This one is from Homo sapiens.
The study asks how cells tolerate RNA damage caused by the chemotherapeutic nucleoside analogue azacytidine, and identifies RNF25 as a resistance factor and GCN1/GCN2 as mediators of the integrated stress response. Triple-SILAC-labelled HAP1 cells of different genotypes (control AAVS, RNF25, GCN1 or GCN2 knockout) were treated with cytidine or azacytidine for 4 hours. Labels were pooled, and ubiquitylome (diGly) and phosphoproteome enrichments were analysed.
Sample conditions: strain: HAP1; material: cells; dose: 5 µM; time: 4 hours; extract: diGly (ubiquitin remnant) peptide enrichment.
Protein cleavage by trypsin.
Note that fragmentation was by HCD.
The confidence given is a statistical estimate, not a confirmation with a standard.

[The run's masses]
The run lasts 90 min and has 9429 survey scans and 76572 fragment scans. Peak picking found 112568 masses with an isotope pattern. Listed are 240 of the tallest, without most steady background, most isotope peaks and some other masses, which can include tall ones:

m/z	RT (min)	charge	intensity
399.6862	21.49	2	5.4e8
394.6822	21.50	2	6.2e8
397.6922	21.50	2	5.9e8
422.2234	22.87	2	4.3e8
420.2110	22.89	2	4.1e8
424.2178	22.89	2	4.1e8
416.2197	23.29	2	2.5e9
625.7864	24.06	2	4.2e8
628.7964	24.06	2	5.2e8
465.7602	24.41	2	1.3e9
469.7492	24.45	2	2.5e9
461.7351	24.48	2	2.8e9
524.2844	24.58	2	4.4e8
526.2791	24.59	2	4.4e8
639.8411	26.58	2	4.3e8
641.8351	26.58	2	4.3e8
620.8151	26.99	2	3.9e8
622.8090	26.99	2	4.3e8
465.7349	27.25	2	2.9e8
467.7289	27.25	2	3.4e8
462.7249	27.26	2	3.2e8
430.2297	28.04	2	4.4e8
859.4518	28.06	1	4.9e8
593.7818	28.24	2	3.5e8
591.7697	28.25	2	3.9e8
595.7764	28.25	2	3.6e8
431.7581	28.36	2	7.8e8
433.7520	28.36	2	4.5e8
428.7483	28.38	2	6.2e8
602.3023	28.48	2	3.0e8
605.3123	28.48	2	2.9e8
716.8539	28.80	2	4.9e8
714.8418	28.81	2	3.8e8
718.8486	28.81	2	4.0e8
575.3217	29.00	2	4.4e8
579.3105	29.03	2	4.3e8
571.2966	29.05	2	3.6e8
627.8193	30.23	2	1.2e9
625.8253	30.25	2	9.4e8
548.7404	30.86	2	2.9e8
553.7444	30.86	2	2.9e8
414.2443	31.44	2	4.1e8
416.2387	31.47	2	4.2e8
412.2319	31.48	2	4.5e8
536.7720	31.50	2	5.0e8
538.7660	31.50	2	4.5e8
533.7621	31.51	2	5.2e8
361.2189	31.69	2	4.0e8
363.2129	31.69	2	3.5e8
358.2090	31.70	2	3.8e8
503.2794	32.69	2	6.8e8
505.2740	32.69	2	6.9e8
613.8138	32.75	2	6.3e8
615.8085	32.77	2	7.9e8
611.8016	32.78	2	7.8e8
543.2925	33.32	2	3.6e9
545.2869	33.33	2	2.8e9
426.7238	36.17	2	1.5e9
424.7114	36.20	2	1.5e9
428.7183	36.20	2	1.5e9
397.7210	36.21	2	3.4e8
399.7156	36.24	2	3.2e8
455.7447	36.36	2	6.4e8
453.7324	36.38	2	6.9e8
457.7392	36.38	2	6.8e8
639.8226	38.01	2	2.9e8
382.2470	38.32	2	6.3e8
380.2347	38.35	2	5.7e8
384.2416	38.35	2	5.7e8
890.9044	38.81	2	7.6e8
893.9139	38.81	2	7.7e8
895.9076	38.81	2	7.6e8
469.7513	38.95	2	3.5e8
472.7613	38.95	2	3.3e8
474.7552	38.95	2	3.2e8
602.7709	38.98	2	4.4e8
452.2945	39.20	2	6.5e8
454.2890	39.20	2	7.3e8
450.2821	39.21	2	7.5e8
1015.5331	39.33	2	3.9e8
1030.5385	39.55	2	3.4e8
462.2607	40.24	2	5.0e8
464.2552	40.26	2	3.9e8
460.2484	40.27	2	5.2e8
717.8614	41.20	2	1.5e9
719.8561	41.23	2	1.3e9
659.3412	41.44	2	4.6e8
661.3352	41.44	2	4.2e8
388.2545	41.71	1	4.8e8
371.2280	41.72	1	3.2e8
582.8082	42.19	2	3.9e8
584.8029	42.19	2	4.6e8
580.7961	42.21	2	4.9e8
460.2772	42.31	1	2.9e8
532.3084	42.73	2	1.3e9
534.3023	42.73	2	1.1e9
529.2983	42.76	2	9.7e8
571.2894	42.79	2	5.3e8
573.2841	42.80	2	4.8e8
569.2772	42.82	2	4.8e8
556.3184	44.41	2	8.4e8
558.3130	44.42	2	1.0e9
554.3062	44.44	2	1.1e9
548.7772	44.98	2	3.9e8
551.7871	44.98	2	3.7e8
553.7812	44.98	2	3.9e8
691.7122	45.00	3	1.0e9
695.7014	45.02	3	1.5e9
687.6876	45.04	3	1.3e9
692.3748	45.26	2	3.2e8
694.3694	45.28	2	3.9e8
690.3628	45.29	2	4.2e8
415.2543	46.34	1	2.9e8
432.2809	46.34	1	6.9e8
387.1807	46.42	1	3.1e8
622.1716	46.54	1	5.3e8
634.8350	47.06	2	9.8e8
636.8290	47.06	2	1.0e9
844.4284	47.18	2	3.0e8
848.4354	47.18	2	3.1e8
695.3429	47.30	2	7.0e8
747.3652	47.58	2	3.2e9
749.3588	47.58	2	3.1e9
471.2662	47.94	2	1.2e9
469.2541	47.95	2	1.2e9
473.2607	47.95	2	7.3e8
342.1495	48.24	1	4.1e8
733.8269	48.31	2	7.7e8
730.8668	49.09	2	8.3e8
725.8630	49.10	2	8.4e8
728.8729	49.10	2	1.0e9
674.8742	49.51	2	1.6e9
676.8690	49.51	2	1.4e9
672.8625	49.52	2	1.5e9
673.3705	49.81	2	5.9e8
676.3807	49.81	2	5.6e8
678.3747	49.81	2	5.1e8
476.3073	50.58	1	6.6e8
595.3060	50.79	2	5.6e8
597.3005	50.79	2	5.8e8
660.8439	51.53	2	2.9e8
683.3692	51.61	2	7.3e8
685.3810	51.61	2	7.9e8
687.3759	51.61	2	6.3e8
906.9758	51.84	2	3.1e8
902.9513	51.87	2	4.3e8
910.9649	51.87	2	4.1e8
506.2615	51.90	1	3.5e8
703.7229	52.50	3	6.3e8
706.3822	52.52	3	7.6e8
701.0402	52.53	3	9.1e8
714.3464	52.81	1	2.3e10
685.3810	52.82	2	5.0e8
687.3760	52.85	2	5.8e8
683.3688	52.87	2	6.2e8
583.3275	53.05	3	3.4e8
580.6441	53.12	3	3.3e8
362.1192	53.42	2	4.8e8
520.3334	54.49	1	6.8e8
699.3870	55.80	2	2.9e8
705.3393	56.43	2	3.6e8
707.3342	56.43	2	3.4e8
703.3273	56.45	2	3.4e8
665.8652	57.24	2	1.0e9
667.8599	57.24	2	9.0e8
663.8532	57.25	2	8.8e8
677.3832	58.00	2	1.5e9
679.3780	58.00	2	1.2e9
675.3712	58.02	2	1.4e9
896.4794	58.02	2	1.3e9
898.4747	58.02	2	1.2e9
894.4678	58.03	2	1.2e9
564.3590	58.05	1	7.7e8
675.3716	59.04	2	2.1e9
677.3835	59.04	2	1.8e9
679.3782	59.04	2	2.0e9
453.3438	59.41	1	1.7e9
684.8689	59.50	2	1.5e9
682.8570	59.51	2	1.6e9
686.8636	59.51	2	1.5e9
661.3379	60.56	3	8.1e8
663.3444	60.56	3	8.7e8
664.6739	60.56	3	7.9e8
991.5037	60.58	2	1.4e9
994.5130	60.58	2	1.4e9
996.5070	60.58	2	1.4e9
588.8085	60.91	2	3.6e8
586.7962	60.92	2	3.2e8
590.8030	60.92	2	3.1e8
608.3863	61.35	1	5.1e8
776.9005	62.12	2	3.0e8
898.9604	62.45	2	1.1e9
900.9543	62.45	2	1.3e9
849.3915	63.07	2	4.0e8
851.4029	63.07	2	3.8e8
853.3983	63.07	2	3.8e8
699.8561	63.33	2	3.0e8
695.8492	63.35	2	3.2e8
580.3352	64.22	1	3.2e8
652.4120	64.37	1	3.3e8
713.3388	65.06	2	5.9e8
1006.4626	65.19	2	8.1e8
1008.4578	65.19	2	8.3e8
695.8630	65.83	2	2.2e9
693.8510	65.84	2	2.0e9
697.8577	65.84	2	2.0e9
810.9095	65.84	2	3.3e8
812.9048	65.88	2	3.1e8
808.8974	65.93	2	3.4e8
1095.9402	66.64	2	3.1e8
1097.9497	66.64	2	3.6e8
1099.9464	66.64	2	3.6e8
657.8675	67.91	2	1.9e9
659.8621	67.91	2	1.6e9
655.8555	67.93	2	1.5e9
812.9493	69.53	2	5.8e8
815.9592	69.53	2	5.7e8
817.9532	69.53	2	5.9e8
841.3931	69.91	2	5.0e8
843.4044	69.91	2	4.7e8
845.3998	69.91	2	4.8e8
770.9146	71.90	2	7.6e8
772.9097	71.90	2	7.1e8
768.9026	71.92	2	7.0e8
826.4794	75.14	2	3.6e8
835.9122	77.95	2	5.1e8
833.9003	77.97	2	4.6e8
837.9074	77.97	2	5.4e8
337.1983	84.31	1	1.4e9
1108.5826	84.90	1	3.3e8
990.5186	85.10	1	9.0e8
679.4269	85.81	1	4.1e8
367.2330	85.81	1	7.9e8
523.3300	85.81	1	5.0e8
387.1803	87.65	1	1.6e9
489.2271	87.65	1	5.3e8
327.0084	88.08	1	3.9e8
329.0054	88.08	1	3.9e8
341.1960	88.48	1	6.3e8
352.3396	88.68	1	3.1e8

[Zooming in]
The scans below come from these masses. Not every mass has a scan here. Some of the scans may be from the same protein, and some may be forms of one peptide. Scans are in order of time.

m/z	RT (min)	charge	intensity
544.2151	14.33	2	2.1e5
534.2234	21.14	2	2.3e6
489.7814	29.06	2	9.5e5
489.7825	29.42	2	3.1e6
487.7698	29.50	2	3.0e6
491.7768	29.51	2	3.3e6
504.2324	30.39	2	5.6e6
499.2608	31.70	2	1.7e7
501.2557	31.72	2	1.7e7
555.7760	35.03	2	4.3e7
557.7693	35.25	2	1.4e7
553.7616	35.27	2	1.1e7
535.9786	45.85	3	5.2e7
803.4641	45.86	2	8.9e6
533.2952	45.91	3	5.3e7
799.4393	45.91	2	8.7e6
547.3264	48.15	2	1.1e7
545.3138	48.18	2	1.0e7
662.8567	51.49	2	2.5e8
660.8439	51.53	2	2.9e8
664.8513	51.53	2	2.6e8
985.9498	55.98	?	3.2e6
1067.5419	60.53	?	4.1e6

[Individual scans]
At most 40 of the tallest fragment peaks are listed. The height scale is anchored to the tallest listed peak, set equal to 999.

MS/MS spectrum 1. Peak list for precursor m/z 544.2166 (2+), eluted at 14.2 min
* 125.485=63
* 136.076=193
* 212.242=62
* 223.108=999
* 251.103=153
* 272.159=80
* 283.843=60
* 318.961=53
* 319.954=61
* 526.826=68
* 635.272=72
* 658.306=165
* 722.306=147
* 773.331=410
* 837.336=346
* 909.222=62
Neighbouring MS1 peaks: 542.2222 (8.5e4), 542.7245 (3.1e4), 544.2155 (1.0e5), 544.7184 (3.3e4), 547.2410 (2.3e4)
Matches: {"SYDSSM[Oxidation]ESR[Label:13C(6)15N(4)]": "99%"}
Fragment annotation: immonium Y = 136.076 | a2 = 223.108 | b2 = 251.103 | y2 = 272.159 | y5 = 635.272 | y6-64 = 658.306 | y6 = 722.306 | y7-64 = 773.331 | y7 = 837.336

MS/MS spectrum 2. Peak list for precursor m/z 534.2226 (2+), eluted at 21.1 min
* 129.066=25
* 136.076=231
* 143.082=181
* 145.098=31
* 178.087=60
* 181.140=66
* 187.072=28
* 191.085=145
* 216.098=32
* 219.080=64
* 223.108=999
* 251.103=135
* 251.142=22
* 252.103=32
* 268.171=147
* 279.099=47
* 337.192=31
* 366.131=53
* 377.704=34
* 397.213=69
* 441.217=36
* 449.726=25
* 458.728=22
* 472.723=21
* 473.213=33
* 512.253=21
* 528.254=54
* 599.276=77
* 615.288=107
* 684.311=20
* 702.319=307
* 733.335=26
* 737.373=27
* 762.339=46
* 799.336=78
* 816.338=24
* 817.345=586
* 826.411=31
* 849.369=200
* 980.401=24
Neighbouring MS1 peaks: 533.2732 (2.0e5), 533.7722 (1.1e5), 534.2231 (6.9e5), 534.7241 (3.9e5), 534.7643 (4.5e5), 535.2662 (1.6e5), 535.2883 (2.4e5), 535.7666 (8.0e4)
Relative to scan 1, the neutral mass is about 19.99 Da lighter. Shared peaks include that scan's b2. Moved by the same mass: that scan's y5 to 615.288, y6 to 702.319, y7 to 817.345.
Matches: {"SYDSSMESR[Label:13C(6)]": "99%"}
Fragment annotation: immonium Y = 136.076 | y1 = 181.140 | internal SM-28 = 191.085 | internal SM = 219.080 | a2 = 223.108 | b2 = 251.103 | y2-17 = 251.142 | y2 = 268.171 | internal YD = 279.099 | b3 = 366.131 | y3 = 397.213 | y4 = 528.254 | y5 = 615.288 | y6-18 = 684.311 | y6 = 702.319 | y7-18 = 799.336 | y7 = 817.345 | y8 = 980.401

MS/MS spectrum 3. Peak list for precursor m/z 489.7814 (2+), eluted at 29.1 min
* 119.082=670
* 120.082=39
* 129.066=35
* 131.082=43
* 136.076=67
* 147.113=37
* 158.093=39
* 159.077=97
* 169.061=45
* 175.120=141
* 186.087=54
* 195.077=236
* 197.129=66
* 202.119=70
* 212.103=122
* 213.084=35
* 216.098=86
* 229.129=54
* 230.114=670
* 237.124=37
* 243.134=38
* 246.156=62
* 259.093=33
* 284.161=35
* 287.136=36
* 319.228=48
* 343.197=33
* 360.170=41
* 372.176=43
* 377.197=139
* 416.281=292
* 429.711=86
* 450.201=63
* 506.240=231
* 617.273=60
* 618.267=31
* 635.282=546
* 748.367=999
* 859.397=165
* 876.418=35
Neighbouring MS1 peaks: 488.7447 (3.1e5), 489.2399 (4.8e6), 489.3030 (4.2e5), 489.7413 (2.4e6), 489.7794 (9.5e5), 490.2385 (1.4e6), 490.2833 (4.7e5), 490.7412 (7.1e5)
Matches: {"TGGAYIPPAK[Label:2H(4)]": "75%"}
Fragment annotation: a2 = 131.082 | immonium Y = 136.076 | b2 = 159.077 | b3 = 216.098 | b4 = 287.136 | y3 = 319.228 | y4 = 416.281 | b5 = 450.201

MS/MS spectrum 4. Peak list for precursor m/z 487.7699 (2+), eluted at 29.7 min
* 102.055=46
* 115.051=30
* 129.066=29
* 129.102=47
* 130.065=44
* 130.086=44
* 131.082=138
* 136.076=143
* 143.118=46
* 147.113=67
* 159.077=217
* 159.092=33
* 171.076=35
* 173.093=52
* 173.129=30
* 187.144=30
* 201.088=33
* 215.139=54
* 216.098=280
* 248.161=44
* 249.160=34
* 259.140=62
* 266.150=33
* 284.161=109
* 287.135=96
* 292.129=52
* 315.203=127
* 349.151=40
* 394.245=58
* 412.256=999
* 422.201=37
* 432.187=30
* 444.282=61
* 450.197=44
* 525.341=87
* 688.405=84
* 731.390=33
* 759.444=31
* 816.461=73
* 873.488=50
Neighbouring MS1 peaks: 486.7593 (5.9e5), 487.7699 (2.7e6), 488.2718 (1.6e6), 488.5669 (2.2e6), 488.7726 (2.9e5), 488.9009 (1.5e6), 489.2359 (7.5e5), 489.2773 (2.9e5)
Matches: {"TGGAYIPPAK": "99%"}
Fragment annotation: internal GG = 115.051 | internal GA = 129.066 | y1-18 = 129.102 | y1-17 = 130.086 | a2 = 131.082 | immonium Y = 136.076 | y1 = 147.113 | b2 = 159.077 | b3 = 216.098 | a4 = 259.140 | internal PPA = 266.150 | b4 = 287.135 | internal GAY = 292.129 | y3 = 315.203 | internal GGAY = 349.151 | y4-18 = 394.245 | y4 = 412.256 | a5 = 422.201 | b5-18 = 432.187 | b5 = 450.197 | y5 = 525.341 | y6 = 688.405 | y7 = 759.444 | y8 = 816.461 | y9 = 873.488

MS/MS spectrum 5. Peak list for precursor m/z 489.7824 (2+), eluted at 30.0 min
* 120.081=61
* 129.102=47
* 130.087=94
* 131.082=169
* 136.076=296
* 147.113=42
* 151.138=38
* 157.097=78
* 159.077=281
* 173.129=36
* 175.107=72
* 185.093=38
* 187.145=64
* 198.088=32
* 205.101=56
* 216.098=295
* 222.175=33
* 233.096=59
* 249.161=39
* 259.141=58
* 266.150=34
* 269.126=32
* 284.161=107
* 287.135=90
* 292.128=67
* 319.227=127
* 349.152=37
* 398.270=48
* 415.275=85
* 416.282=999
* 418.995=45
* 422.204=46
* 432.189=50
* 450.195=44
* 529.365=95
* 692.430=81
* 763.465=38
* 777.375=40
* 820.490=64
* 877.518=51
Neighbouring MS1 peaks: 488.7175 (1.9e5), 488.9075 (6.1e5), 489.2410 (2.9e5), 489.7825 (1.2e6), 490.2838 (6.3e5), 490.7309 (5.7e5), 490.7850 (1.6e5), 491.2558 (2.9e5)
Compared with scan 4, this peptide measures about 4.02 Da heavier. The peaks in common include that scan's b2, b3, b4 and b5. Shifted by that mass: that scan's y1 to 151.138, y3 to 319.227, y4 to 416.282, y5 to 529.365, y6 to 692.430.
Matches: {"TGGAYIPPAK[Label:2H(4)]": "99%"}
Fragment annotation: a2 = 131.082 | immonium Y = 136.076 | y1 = 151.138 | b2 = 159.077 | b3-18 = 198.088 | b3 = 216.098 | y2 = 222.175 | a4 = 259.141 | internal PPA = 266.150 | b4-18 = 269.126 | b4 = 287.135 | internal GAY = 292.128 | y3 = 319.227 | internal GGAY = 349.152 | y4-18 = 398.270 | y4 = 416.282 | a5 = 422.204 | b5-18 = 432.189 | b5 = 450.195 | y5 = 529.365 | y6 = 692.430 | y7 = 763.465 | y8 = 820.490 | y9 = 877.518

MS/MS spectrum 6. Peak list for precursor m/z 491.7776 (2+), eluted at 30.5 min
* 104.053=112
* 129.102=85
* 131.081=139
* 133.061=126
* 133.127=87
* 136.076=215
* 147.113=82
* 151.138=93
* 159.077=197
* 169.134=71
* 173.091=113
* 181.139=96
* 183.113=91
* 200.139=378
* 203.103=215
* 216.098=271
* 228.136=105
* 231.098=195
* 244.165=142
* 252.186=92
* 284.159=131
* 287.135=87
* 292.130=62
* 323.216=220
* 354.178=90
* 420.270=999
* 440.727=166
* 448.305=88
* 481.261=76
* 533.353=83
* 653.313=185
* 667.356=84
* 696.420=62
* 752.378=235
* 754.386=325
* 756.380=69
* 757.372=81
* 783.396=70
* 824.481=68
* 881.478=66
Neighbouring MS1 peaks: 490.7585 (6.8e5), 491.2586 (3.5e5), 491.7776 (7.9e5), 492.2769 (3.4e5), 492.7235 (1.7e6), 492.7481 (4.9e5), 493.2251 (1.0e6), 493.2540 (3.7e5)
Compared with scan 4, the neutral mass is about 8.02 Da heavier. Shared peaks include scan 4's b2, b3 and b4. Shifted by that mass: that scan's y3 to 323.216, y4 to 420.270, y5 to 533.353, y6 to 696.420, y8 to 824.481.
Matches: {"TGGAYIPPAK[Label:13C(6)15N(2)]": "99%"}
Fragment annotation: a2 = 131.081 | immonium Y = 136.076 | b2 = 159.077 | b3 = 216.098 | b4 = 287.135 | internal GAY = 292.130 | y3 = 323.216 | y4 = 420.270 | y5 = 533.353 | y6 = 696.420 | y8 = 824.481

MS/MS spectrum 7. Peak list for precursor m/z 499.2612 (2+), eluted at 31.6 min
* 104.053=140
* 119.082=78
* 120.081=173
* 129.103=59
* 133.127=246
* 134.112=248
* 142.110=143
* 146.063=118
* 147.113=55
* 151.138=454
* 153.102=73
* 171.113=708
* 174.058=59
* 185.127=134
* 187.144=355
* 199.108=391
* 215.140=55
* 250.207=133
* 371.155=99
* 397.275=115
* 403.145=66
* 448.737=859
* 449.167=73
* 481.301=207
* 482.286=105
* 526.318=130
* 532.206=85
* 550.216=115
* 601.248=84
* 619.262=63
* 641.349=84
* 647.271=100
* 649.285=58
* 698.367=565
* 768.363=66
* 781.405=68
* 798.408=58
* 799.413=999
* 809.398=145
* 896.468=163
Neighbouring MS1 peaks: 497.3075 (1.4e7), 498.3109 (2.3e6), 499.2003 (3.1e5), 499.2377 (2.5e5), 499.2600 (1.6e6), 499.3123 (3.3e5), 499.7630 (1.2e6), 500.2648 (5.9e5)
Matches: {"TPTGDEFVK[Label:2H(4)]": "99%"}
Fragment annotation: immonium F = 120.081 | y1-18 = 133.127 | y1-17 = 134.112 | y1 = 151.138 | a2 = 171.113 | b2 = 199.108 | y2 = 250.207 | internal PTGD = 371.155 | y3 = 397.275 | internal TGDE = 403.145 | y8^2 = 448.737 | internal GDEF = 449.167 | y4 = 526.318 | b6 = 601.248 | y5 = 641.349 | internal PTGDEF = 647.271 | y6 = 698.367 | y7-18 = 781.405 | y7 = 799.413 | y8 = 896.468

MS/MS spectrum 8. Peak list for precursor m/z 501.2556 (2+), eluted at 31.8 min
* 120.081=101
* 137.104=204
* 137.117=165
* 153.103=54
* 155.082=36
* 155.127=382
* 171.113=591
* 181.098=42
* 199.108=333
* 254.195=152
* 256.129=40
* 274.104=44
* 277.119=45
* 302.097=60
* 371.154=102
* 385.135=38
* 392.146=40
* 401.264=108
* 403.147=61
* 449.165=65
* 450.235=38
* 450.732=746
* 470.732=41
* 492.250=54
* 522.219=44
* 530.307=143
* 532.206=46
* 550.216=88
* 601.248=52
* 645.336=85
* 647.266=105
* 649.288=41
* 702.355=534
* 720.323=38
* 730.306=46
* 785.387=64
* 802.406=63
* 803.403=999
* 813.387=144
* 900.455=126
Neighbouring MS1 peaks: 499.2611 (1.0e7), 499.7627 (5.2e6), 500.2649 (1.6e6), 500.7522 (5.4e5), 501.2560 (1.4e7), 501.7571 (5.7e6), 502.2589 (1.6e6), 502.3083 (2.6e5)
Against scan 7, the neutral mass is about 3.99 Da heavier. Shared peaks include scan 7's b2 and b6. Moved by the same mass: scan 7's y1 to 155.127, y2 to 254.195, y3 to 401.264, y4 to 530.307, y5 to 645.336.
Matches: {"TPTGDEFVK[Label:13C(6)15N(2)]": "99%"}
Fragment annotation: immonium F = 120.081 | y1-18 = 137.117 | y1 = 155.127 | a2 = 171.113 | b2-18 = 181.098 | b2 = 199.108 | y2 = 254.195 | internal PTG = 256.129 | internal TGD = 274.104 | internal EF = 277.119 | internal GDE = 302.097 | internal PTGD = 371.154 | internal DEF = 392.146 | y3 = 401.264 | internal TGDE = 403.147 | internal GDEF = 449.165 | y8^2 = 450.732 | p-18^2 = 492.250 | y4 = 530.307 | b6 = 601.248 | y5 = 645.336 | internal PTGDEF = 647.266 | y6 = 702.355 | b7-18 = 730.306 | y7-18 = 785.387 | y7 = 803.403 | y8 = 900.455

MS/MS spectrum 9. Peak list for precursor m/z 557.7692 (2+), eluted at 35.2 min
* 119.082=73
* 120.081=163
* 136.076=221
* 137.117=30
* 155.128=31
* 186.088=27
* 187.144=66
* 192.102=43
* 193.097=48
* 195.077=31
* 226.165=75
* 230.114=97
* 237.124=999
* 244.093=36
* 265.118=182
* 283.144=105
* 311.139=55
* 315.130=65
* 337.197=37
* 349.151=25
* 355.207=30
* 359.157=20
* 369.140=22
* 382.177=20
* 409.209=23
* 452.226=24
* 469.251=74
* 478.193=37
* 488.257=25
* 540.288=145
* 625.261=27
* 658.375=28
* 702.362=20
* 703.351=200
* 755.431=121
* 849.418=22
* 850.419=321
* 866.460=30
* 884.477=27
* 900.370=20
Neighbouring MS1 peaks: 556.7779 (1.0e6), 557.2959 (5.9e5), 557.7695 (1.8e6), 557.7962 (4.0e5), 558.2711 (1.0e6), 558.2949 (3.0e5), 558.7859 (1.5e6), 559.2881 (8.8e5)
Matches: {"TYFYANEAK[Label:13C(6)15N(2)]": "99%"}
Fragment annotation: immonium F = 120.081 | immonium Y = 136.076 | y1-18 = 137.117 | y1 = 155.128 | internal AN = 186.088 | y2 = 226.165 | a2 = 237.124 | internal NE = 244.093 | b2 = 265.118 | internal YF-28 = 283.144 | internal YF = 311.139 | internal ANE = 315.130 | y3-18 = 337.197 | internal YAN = 349.151 | y3 = 355.207 | internal FYA = 382.177 | y4-17 = 452.226 | y4 = 469.251 | internal YANE = 478.193 | y5 = 540.288 | y6 = 703.351 | y7 = 850.419

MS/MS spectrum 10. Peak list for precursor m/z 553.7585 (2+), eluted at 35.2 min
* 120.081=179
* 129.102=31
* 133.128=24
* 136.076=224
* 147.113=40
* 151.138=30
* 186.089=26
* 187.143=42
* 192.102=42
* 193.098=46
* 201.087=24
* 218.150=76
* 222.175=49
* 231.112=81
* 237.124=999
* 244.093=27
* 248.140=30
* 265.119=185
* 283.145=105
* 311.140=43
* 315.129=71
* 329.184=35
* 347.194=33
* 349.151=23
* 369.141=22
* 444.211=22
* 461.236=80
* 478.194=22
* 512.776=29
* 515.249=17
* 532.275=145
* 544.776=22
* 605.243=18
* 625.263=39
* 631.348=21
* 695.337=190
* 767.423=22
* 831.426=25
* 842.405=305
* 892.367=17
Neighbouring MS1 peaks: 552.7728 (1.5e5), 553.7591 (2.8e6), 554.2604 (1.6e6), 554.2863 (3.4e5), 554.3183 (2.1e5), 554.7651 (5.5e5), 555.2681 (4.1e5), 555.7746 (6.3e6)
Against scan 9, this peptide measures about 8.02 Da lighter. Shared peaks include scan 9's b2. Shifted by that mass: that scan's y2 to 218.150, y3 to 347.194, y4 to 461.236, y5 to 532.275, y6 to 695.337.
Matches: {"TYFYANEAK": "90%"}
Fragment annotation: immonium F = 120.081 | y1-18 = 129.102 | immonium Y = 136.076 | y1 = 147.113 | internal AN = 186.089 | internal EA = 201.087 | y2 = 218.150 | a2 = 237.124 | internal NE = 244.093 | b2 = 265.119 | internal YF-28 = 283.145 | internal YF = 311.140 | internal ANE = 315.129 | y3-18 = 329.184 | y3 = 347.194 | internal YAN = 349.151 | y4-17 = 444.211 | y4 = 461.236 | internal YANE = 478.194 | y5-17 = 515.249 | y5 = 532.275 | y6 = 695.337 | y7 = 842.405

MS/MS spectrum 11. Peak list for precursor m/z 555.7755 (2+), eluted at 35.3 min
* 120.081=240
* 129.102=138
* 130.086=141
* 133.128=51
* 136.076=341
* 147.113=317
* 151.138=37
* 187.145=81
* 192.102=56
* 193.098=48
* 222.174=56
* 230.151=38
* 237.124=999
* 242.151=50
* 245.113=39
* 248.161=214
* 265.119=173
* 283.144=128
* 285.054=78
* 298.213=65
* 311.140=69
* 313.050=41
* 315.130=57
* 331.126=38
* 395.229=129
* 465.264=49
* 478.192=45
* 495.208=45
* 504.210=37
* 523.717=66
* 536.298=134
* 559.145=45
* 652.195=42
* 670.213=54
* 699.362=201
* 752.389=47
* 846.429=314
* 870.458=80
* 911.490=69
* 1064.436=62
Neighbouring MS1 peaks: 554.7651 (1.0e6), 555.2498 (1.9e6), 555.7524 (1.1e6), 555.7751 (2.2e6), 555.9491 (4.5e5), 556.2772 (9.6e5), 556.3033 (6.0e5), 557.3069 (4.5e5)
Relative to scan 10, the neutral mass is about 4.03 Da heavier. The peaks in common include that scan's b2. Moved by the same mass: scan 10's y4 to 465.264, y5 to 536.298, y6 to 699.362, y7 to 846.429.
Matches: {"TYFYANEAK[Label:2H(4)]": "99%"}
Fragment annotation: immonium F = 120.081 | y1-18 = 133.128 | immonium Y = 136.076 | y1 = 151.138 | y2 = 222.174 | a2 = 237.124 | b2 = 265.119 | internal YF-28 = 283.144 | internal YF = 311.140 | internal ANE = 315.130 | y4 = 465.264 | internal YANE = 478.192 | y5 = 536.298 | y6 = 699.362 | y7 = 846.429

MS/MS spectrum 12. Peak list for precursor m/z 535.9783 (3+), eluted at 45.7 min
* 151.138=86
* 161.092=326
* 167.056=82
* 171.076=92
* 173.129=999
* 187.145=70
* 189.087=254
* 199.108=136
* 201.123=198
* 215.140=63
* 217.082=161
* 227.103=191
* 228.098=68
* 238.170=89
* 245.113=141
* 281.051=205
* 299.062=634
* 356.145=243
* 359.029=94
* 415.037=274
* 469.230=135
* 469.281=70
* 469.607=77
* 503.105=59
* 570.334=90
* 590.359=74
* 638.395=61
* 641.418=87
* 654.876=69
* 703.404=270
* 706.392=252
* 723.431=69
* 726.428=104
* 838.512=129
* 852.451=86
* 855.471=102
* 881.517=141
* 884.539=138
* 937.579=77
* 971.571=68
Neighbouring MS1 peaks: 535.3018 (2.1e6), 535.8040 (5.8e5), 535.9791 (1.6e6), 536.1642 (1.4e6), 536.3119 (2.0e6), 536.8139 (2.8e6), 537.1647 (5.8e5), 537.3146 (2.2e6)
Matches: {"TVPEELVK[Label:2H(4)]PEELSK[Label:2H(4)]": "99%"}
Fragment annotation: y1 = 151.138 | a2 = 173.129 | b2 = 201.123 | y2 = 238.170 | internal PEE = 356.145 | internal PEEL = 469.230 | y10^2 = 590.359 | y11^2 = 654.876 | y12^2 = 703.404 | y6 = 706.392 | y7 = 838.512 | y8 = 937.579

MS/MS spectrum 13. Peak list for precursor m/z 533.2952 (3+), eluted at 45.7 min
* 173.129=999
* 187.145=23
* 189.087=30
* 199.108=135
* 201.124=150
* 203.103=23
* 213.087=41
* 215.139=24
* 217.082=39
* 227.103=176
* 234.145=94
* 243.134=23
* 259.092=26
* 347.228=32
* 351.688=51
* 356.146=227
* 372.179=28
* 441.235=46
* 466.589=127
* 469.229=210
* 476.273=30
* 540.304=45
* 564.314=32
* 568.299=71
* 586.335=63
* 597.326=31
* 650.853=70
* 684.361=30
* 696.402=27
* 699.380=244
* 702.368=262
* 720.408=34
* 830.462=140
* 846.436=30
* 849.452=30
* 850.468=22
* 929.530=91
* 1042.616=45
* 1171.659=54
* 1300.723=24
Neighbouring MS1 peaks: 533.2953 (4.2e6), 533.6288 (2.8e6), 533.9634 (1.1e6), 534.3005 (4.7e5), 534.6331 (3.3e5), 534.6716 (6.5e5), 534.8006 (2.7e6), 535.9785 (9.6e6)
Relative to scan 12, the neutral mass is about 8.05 Da lighter. The peaks in common include scan 12's b2. Shifted by that mass, divided by the ion's charge: that scan's y7 to 830.462, y8 to 929.530, y10^2 to 586.335, y11^2 to 650.853, y12^2 to 699.380.
Matches: {"TVPEELVKPEELSK": "99%"}
Fragment annotation: a2 = 173.129 | internal PE-28 = 199.108 | b2 = 201.124 | internal EL-28 = 215.139 | internal PE = 227.103 | y2 = 234.145 | internal EL = 243.134 | internal EE = 259.092 | y3 = 347.228 | y6^2 = 351.688 | internal PEE = 356.146 | internal EEL = 372.179 | y12^3 = 466.589 | internal PEEL = 469.229 | y4 = 476.273 | internal PEELV = 568.299 | y10^2 = 586.335 | y11^2 = 650.853 | y6-18 = 684.361 | y12^2 = 699.380 | y6 = 702.368 | y7 = 830.462 | y8 = 929.530 | y9 = 1042.616 | y10 = 1171.659

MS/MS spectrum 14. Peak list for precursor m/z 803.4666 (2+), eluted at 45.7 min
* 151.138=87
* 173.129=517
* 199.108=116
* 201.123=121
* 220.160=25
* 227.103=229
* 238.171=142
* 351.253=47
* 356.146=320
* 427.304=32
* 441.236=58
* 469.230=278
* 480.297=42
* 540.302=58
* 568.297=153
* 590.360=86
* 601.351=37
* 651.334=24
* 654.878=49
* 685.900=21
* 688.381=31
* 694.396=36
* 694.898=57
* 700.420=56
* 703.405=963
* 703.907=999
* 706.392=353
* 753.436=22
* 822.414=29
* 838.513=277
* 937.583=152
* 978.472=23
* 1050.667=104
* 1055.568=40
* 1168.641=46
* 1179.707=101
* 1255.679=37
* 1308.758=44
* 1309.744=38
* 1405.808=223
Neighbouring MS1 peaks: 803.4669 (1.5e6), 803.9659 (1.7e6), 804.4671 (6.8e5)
The same neutral mass as scan 12, in a different charge state and at about the same time. Shared peaks include scan 12's y1, y2, y6, y7, y8, y10^2, y11^2 and y12^2.
Matches: {"TVPEELVK[Label:2H(4)]PEELSK[Label:2H(4)]": "99%"}
Fragment annotation: y1 = 151.138 | a2 = 173.129 | internal PE-28 = 199.108 | b2 = 201.123 | y2-18 = 220.160 | internal PE = 227.103 | y2 = 238.171 | y3 = 351.253 | internal PEE = 356.146 | internal PEEL = 469.230 | y4 = 480.297 | internal PEELV = 568.297 | y10^2 = 590.360 | b6-18 = 651.334 | y11^2 = 654.878 | y6-18 = 688.381 | y12-18^2 = 694.396 | y12-17^2 = 694.898 | internal PEELVK[Label:2H(4)] = 700.420 | y12^2 = 703.405 | y12^2 13C = 703.907 | y6 = 706.392 | y7 = 838.513 | y8 = 937.583 | y9 = 1050.667 | y10 = 1179.707 | b11 = 1255.679 | y11 = 1308.758 | y12 = 1405.808

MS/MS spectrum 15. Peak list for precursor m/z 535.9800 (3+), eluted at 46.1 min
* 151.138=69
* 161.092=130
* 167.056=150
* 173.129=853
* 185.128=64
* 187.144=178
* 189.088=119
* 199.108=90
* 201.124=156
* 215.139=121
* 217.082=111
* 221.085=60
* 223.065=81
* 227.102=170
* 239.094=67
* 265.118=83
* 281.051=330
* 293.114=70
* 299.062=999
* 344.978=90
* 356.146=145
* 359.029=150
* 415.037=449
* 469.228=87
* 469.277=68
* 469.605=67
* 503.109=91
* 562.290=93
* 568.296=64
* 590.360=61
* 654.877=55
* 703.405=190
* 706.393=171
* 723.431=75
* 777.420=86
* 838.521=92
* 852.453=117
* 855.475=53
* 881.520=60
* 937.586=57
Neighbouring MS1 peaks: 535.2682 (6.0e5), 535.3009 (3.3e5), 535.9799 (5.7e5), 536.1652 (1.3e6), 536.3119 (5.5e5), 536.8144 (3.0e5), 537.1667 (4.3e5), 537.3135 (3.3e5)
Same neutral mass as scan 14, at another charge and at about the same time. Recurring here: scan 14's b2, y1, y6, y7, y8, y10^2, y11^2 and y12^2.
Matches: {"TVPEELVK[Label:2H(4)]PEELSK[Label:2H(4)]": "99%"}
Fragment annotation: y1 = 151.138 | a2 = 173.129 | b2 = 201.124 | internal PEE = 356.146 | internal PEEL = 469.228 | y12^3 = 469.277 | internal PEELV = 568.296 | y10^2 = 590.360 | y11^2 = 654.877 | y12^2 = 703.405 | y6 = 706.393 | y7 = 838.521 | y8 = 937.586

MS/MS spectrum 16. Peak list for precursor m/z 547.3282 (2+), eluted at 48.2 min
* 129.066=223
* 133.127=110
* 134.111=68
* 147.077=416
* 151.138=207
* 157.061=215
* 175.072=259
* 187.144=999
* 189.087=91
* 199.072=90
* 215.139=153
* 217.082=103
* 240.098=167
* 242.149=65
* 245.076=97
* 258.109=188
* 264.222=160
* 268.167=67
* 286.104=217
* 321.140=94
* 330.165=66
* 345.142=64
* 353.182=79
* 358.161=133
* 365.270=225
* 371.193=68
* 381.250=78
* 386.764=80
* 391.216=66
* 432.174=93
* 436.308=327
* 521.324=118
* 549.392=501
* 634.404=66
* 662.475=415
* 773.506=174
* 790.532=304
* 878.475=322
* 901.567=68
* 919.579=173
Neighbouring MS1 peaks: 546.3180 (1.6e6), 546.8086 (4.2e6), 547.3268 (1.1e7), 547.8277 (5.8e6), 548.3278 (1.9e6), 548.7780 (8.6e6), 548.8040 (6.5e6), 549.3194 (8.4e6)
Matches: {"SSEQILATLK[Label:2H(4)]": "99%"}
Fragment annotation: y1-18 = 133.127 | y1-17 = 134.111 | a2 = 147.077 | y1 = 151.138 | b2-18 = 157.061 | b2 = 175.072 | internal TL-28 = 187.144 | internal SE-28 = 189.087 | internal SE-18 = 199.072 | internal TL = 215.139 | internal SE = 217.082 | internal EQ-18 = 240.098 | internal QI = 242.149 | internal EQ = 258.109 | y2 = 264.222 | b3-18 = 286.104 | internal SEQ = 345.142 | internal EQI-18 = 353.182 | y3 = 365.270 | internal EQI = 371.193 | y7-18^2 = 386.764 | b4 = 432.174 | y4 = 436.308 | y5 = 549.392 | y6 = 662.475 | y7-17 = 773.506 | y7 = 790.532 | y8-18 = 901.567 | y8 = 919.579

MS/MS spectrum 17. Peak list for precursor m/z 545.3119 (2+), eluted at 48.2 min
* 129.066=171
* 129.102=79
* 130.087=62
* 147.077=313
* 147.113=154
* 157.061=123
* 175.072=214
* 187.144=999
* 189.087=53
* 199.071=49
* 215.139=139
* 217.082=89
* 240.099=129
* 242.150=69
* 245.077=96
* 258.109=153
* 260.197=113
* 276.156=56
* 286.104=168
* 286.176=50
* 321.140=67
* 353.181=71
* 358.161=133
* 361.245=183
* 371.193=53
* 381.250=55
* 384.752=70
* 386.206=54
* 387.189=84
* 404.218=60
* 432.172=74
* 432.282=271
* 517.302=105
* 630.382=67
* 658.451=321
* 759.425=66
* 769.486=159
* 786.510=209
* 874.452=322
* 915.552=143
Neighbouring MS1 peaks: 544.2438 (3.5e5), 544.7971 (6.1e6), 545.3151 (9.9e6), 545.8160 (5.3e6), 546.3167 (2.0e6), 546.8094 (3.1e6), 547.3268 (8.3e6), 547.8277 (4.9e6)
Compared with scan 16, this peptide measures about 4.03 Da lighter. Recurring here: scan 16's b2 and b4. Shifted by that mass: scan 16's y2 to 260.197, y3 to 361.245, y4 to 432.282, y6 to 658.451, y7 to 786.510.
Matches: {"SSEQILATLK": "99%"}
Fragment annotation: y1-18 = 129.102 | y1-17 = 130.087 | a2 = 147.077 | y1 = 147.113 | b2-18 = 157.061 | b2 = 175.072 | internal SE-28 = 189.087 | internal SE-18 = 199.071 | internal SE = 217.082 | internal EQ-18 = 240.099 | internal QI = 242.150 | internal EQ = 258.109 | y2 = 260.197 | b3-18 = 286.104 | internal LAT = 286.176 | internal EQI-18 = 353.181 | y3 = 361.245 | internal EQI = 371.193 | y7-18^2 = 384.752 | b4 = 432.172 | y4 = 432.282 | y6 = 658.451 | y7-17 = 769.486 | y7 = 786.510 | y8 = 915.552
Probable co-eluting peptide: TLDEILQEK, 2+, precursor 544.80. Ions: b2 = 215.139 | y2 = 276.156 | y4 = 517.302 | y5 = 630.382 | y6 = 759.425 | y7 = 874.452

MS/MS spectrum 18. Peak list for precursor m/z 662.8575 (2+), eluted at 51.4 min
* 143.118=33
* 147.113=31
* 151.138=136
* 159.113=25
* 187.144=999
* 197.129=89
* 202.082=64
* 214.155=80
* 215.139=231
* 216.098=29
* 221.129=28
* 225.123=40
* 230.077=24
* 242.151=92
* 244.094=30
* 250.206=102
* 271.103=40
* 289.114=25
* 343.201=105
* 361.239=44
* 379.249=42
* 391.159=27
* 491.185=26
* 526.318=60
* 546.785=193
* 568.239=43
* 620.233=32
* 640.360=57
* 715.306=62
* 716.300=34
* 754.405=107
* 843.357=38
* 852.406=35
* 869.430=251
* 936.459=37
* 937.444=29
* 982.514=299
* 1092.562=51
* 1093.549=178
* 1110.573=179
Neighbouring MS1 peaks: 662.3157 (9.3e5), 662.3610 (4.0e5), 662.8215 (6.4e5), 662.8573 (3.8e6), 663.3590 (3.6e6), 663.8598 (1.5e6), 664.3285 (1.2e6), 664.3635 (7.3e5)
Matches: {"TLQLDNNFEVK[Label:2H(4)]": "99%"}
Fragment annotation: y1 = 151.138 | a2 = 187.144 | b2-18 = 197.129 | internal DN-28 = 202.082 | internal LQ-28 = 214.155 | b2 = 215.139 | internal DN = 230.077 | internal LQ = 242.151 | y2 = 250.206 | b3 = 343.201 | y3-18 = 361.239 | y3 = 379.249 | internal NFE = 391.159 | internal DNNF = 491.185 | y4 = 526.318 | y9-18^2 = 546.785 | y5 = 640.360 | y6 = 754.405 | y7-17 = 852.406 | y7 = 869.430 | y8 = 982.514 | y9-18 = 1092.562 | y9-17 = 1093.549 | y9 = 1110.573

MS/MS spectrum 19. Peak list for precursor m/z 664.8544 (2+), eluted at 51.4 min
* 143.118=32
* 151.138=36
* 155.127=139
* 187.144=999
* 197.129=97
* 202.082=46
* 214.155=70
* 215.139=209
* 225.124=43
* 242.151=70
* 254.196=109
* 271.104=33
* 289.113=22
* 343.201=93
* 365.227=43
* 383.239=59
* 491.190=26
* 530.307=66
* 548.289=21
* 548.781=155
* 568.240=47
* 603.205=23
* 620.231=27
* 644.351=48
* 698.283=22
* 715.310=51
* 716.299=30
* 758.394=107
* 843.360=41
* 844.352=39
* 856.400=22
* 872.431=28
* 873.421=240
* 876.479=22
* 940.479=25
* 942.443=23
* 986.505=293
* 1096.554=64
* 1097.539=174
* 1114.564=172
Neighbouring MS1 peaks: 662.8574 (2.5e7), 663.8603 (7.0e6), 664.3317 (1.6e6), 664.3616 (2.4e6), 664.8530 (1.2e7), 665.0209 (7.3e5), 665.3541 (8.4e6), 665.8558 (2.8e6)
Relative to scan 18, the neutral mass is about 3.99 Da heavier. The peaks in common include that scan's b2 and b3. Shifted by that mass: that scan's y1 to 155.127, y2 to 254.196, y3 to 383.239, y4 to 530.307, y5 to 644.351.
Matches: {"TLQLDNNFEVK[Label:13C(6)15N(2)]": "99%"}
Fragment annotation: y1 = 155.127 | a2 = 187.144 | b2-18 = 197.129 | internal LQ-28 = 214.155 | b2 = 215.139 | internal LQ = 242.151 | y2 = 254.196 | b3 = 343.201 | y3-18 = 365.227 | y3 = 383.239 | internal DNNF = 491.190 | y4 = 530.307 | y9-18^2 = 548.781 | y5 = 644.351 | y6 = 758.394 | y7-17 = 856.400 | y7 = 873.421 | y8 = 986.505 | y9-18 = 1096.554 | y9-17 = 1097.539 | y9 = 1114.564

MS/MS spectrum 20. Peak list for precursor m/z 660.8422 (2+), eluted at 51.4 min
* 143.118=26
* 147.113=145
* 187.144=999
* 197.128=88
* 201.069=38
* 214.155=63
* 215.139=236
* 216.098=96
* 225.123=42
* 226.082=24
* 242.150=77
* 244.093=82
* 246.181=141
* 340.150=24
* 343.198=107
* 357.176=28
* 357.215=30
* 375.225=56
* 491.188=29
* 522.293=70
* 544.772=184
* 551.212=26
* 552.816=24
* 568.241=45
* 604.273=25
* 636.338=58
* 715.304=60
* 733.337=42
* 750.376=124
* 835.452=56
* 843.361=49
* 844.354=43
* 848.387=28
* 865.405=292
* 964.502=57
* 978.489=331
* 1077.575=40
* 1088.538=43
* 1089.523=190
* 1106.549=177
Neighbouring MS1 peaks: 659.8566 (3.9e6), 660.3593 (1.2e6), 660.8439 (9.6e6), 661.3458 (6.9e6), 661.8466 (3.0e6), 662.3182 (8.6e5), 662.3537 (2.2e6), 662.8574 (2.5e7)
Relative to scan 18, the neutral mass is about 4.03 Da lighter. Recurring here: that scan's b2 and b3. Moved by the same mass: scan 18's y1 to 147.113, y2 to 246.181, y3 to 375.225, y4 to 522.293, y5 to 636.338.
Matches: {"TLQLDNNFEVK": "99%"}
Fragment annotation: y1 = 147.113 | a2 = 187.144 | b2-18 = 197.128 | internal LQ-28 = 214.155 | b2 = 215.139 | internal LQ = 242.150 | y2 = 246.181 | b3 = 343.198 | internal QLD = 357.176 | y3-18 = 357.215 | y3 = 375.225 | internal DNNF = 491.188 | y4 = 522.293 | y9-18^2 = 544.772 | y5 = 636.338 | y6 = 750.376 | y7-17 = 848.387 | y7 = 865.405 | y8 = 978.489 | y9-18 = 1088.538 | y9-17 = 1089.523 | y9 = 1106.549

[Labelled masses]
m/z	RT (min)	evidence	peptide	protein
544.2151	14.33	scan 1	SYDSSM[Oxidation]ESR[Label:13C(6)15N(4)]	CWC22
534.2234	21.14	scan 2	SYDSSMESR[Label:13C(6)]	CWC22
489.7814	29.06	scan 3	TGGAYIPPAK[Label:2H(4)] (uncertain)	CWC22, if the peptide is right
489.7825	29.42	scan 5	TGGAYIPPAK[Label:2H(4)]	CWC22
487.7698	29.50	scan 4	TGGAYIPPAK	CWC22
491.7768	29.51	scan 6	TGGAYIPPAK[Label:13C(6)15N(2)]	CWC22
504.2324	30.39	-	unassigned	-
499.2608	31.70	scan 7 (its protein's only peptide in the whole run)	TPTGDEFVK[Label:2H(4)]	POLD1 (rests on one peptide)
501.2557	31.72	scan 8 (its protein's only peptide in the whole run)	TPTGDEFVK[Label:13C(6)15N(2)]	POLD1 (rests on one peptide)
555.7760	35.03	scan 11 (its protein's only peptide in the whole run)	TYFYANEAK[Label:2H(4)]	PRODH (rests on one peptide)
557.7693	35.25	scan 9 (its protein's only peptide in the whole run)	TYFYANEAK[Label:13C(6)15N(2)]	PRODH (rests on one peptide)
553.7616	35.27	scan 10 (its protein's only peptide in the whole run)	TYFYANEAK	PRODH (rests on one peptide)
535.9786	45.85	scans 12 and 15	TVPEELVK[Label:2H(4)]PEELSK[Label:2H(4)]	PRPF19
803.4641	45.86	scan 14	TVPEELVK[Label:2H(4)]PEELSK[Label:2H(4)]	PRPF19
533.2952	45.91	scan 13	TVPEELVKPEELSK	PRPF19
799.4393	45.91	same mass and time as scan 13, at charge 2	TVPEELVKPEELSK	PRPF19
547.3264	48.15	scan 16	SSEQILATLK[Label:2H(4)]	PRPF19
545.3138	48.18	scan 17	SSEQILATLK	PRPF19
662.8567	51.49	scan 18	TLQLDNNFEVK[Label:2H(4)]	PRPF19
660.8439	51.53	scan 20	TLQLDNNFEVK	PRPF19
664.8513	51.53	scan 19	TLQLDNNFEVK[Label:13C(6)15N(2)]	PRPF19
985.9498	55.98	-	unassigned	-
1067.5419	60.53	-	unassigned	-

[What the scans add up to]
- Scans 1, 2, 4, 5 and 6: 2 peptides of Pre-mRNA-splicing factor CWC22 homolog (CWC22, Q9HCG8). These scans cover residues 61-69 and 129-138 of its 908 residues. Scan 3 may belong here too.
- Scans 12, 13, 14, 15, 16, 17, 18, 19 and 20: 3 peptides of Pre-mRNA-processing factor 19 (PRPF19, Q9UMS4). These scans cover residues 193-206, 252-261 and 429-439 of its 504 residues.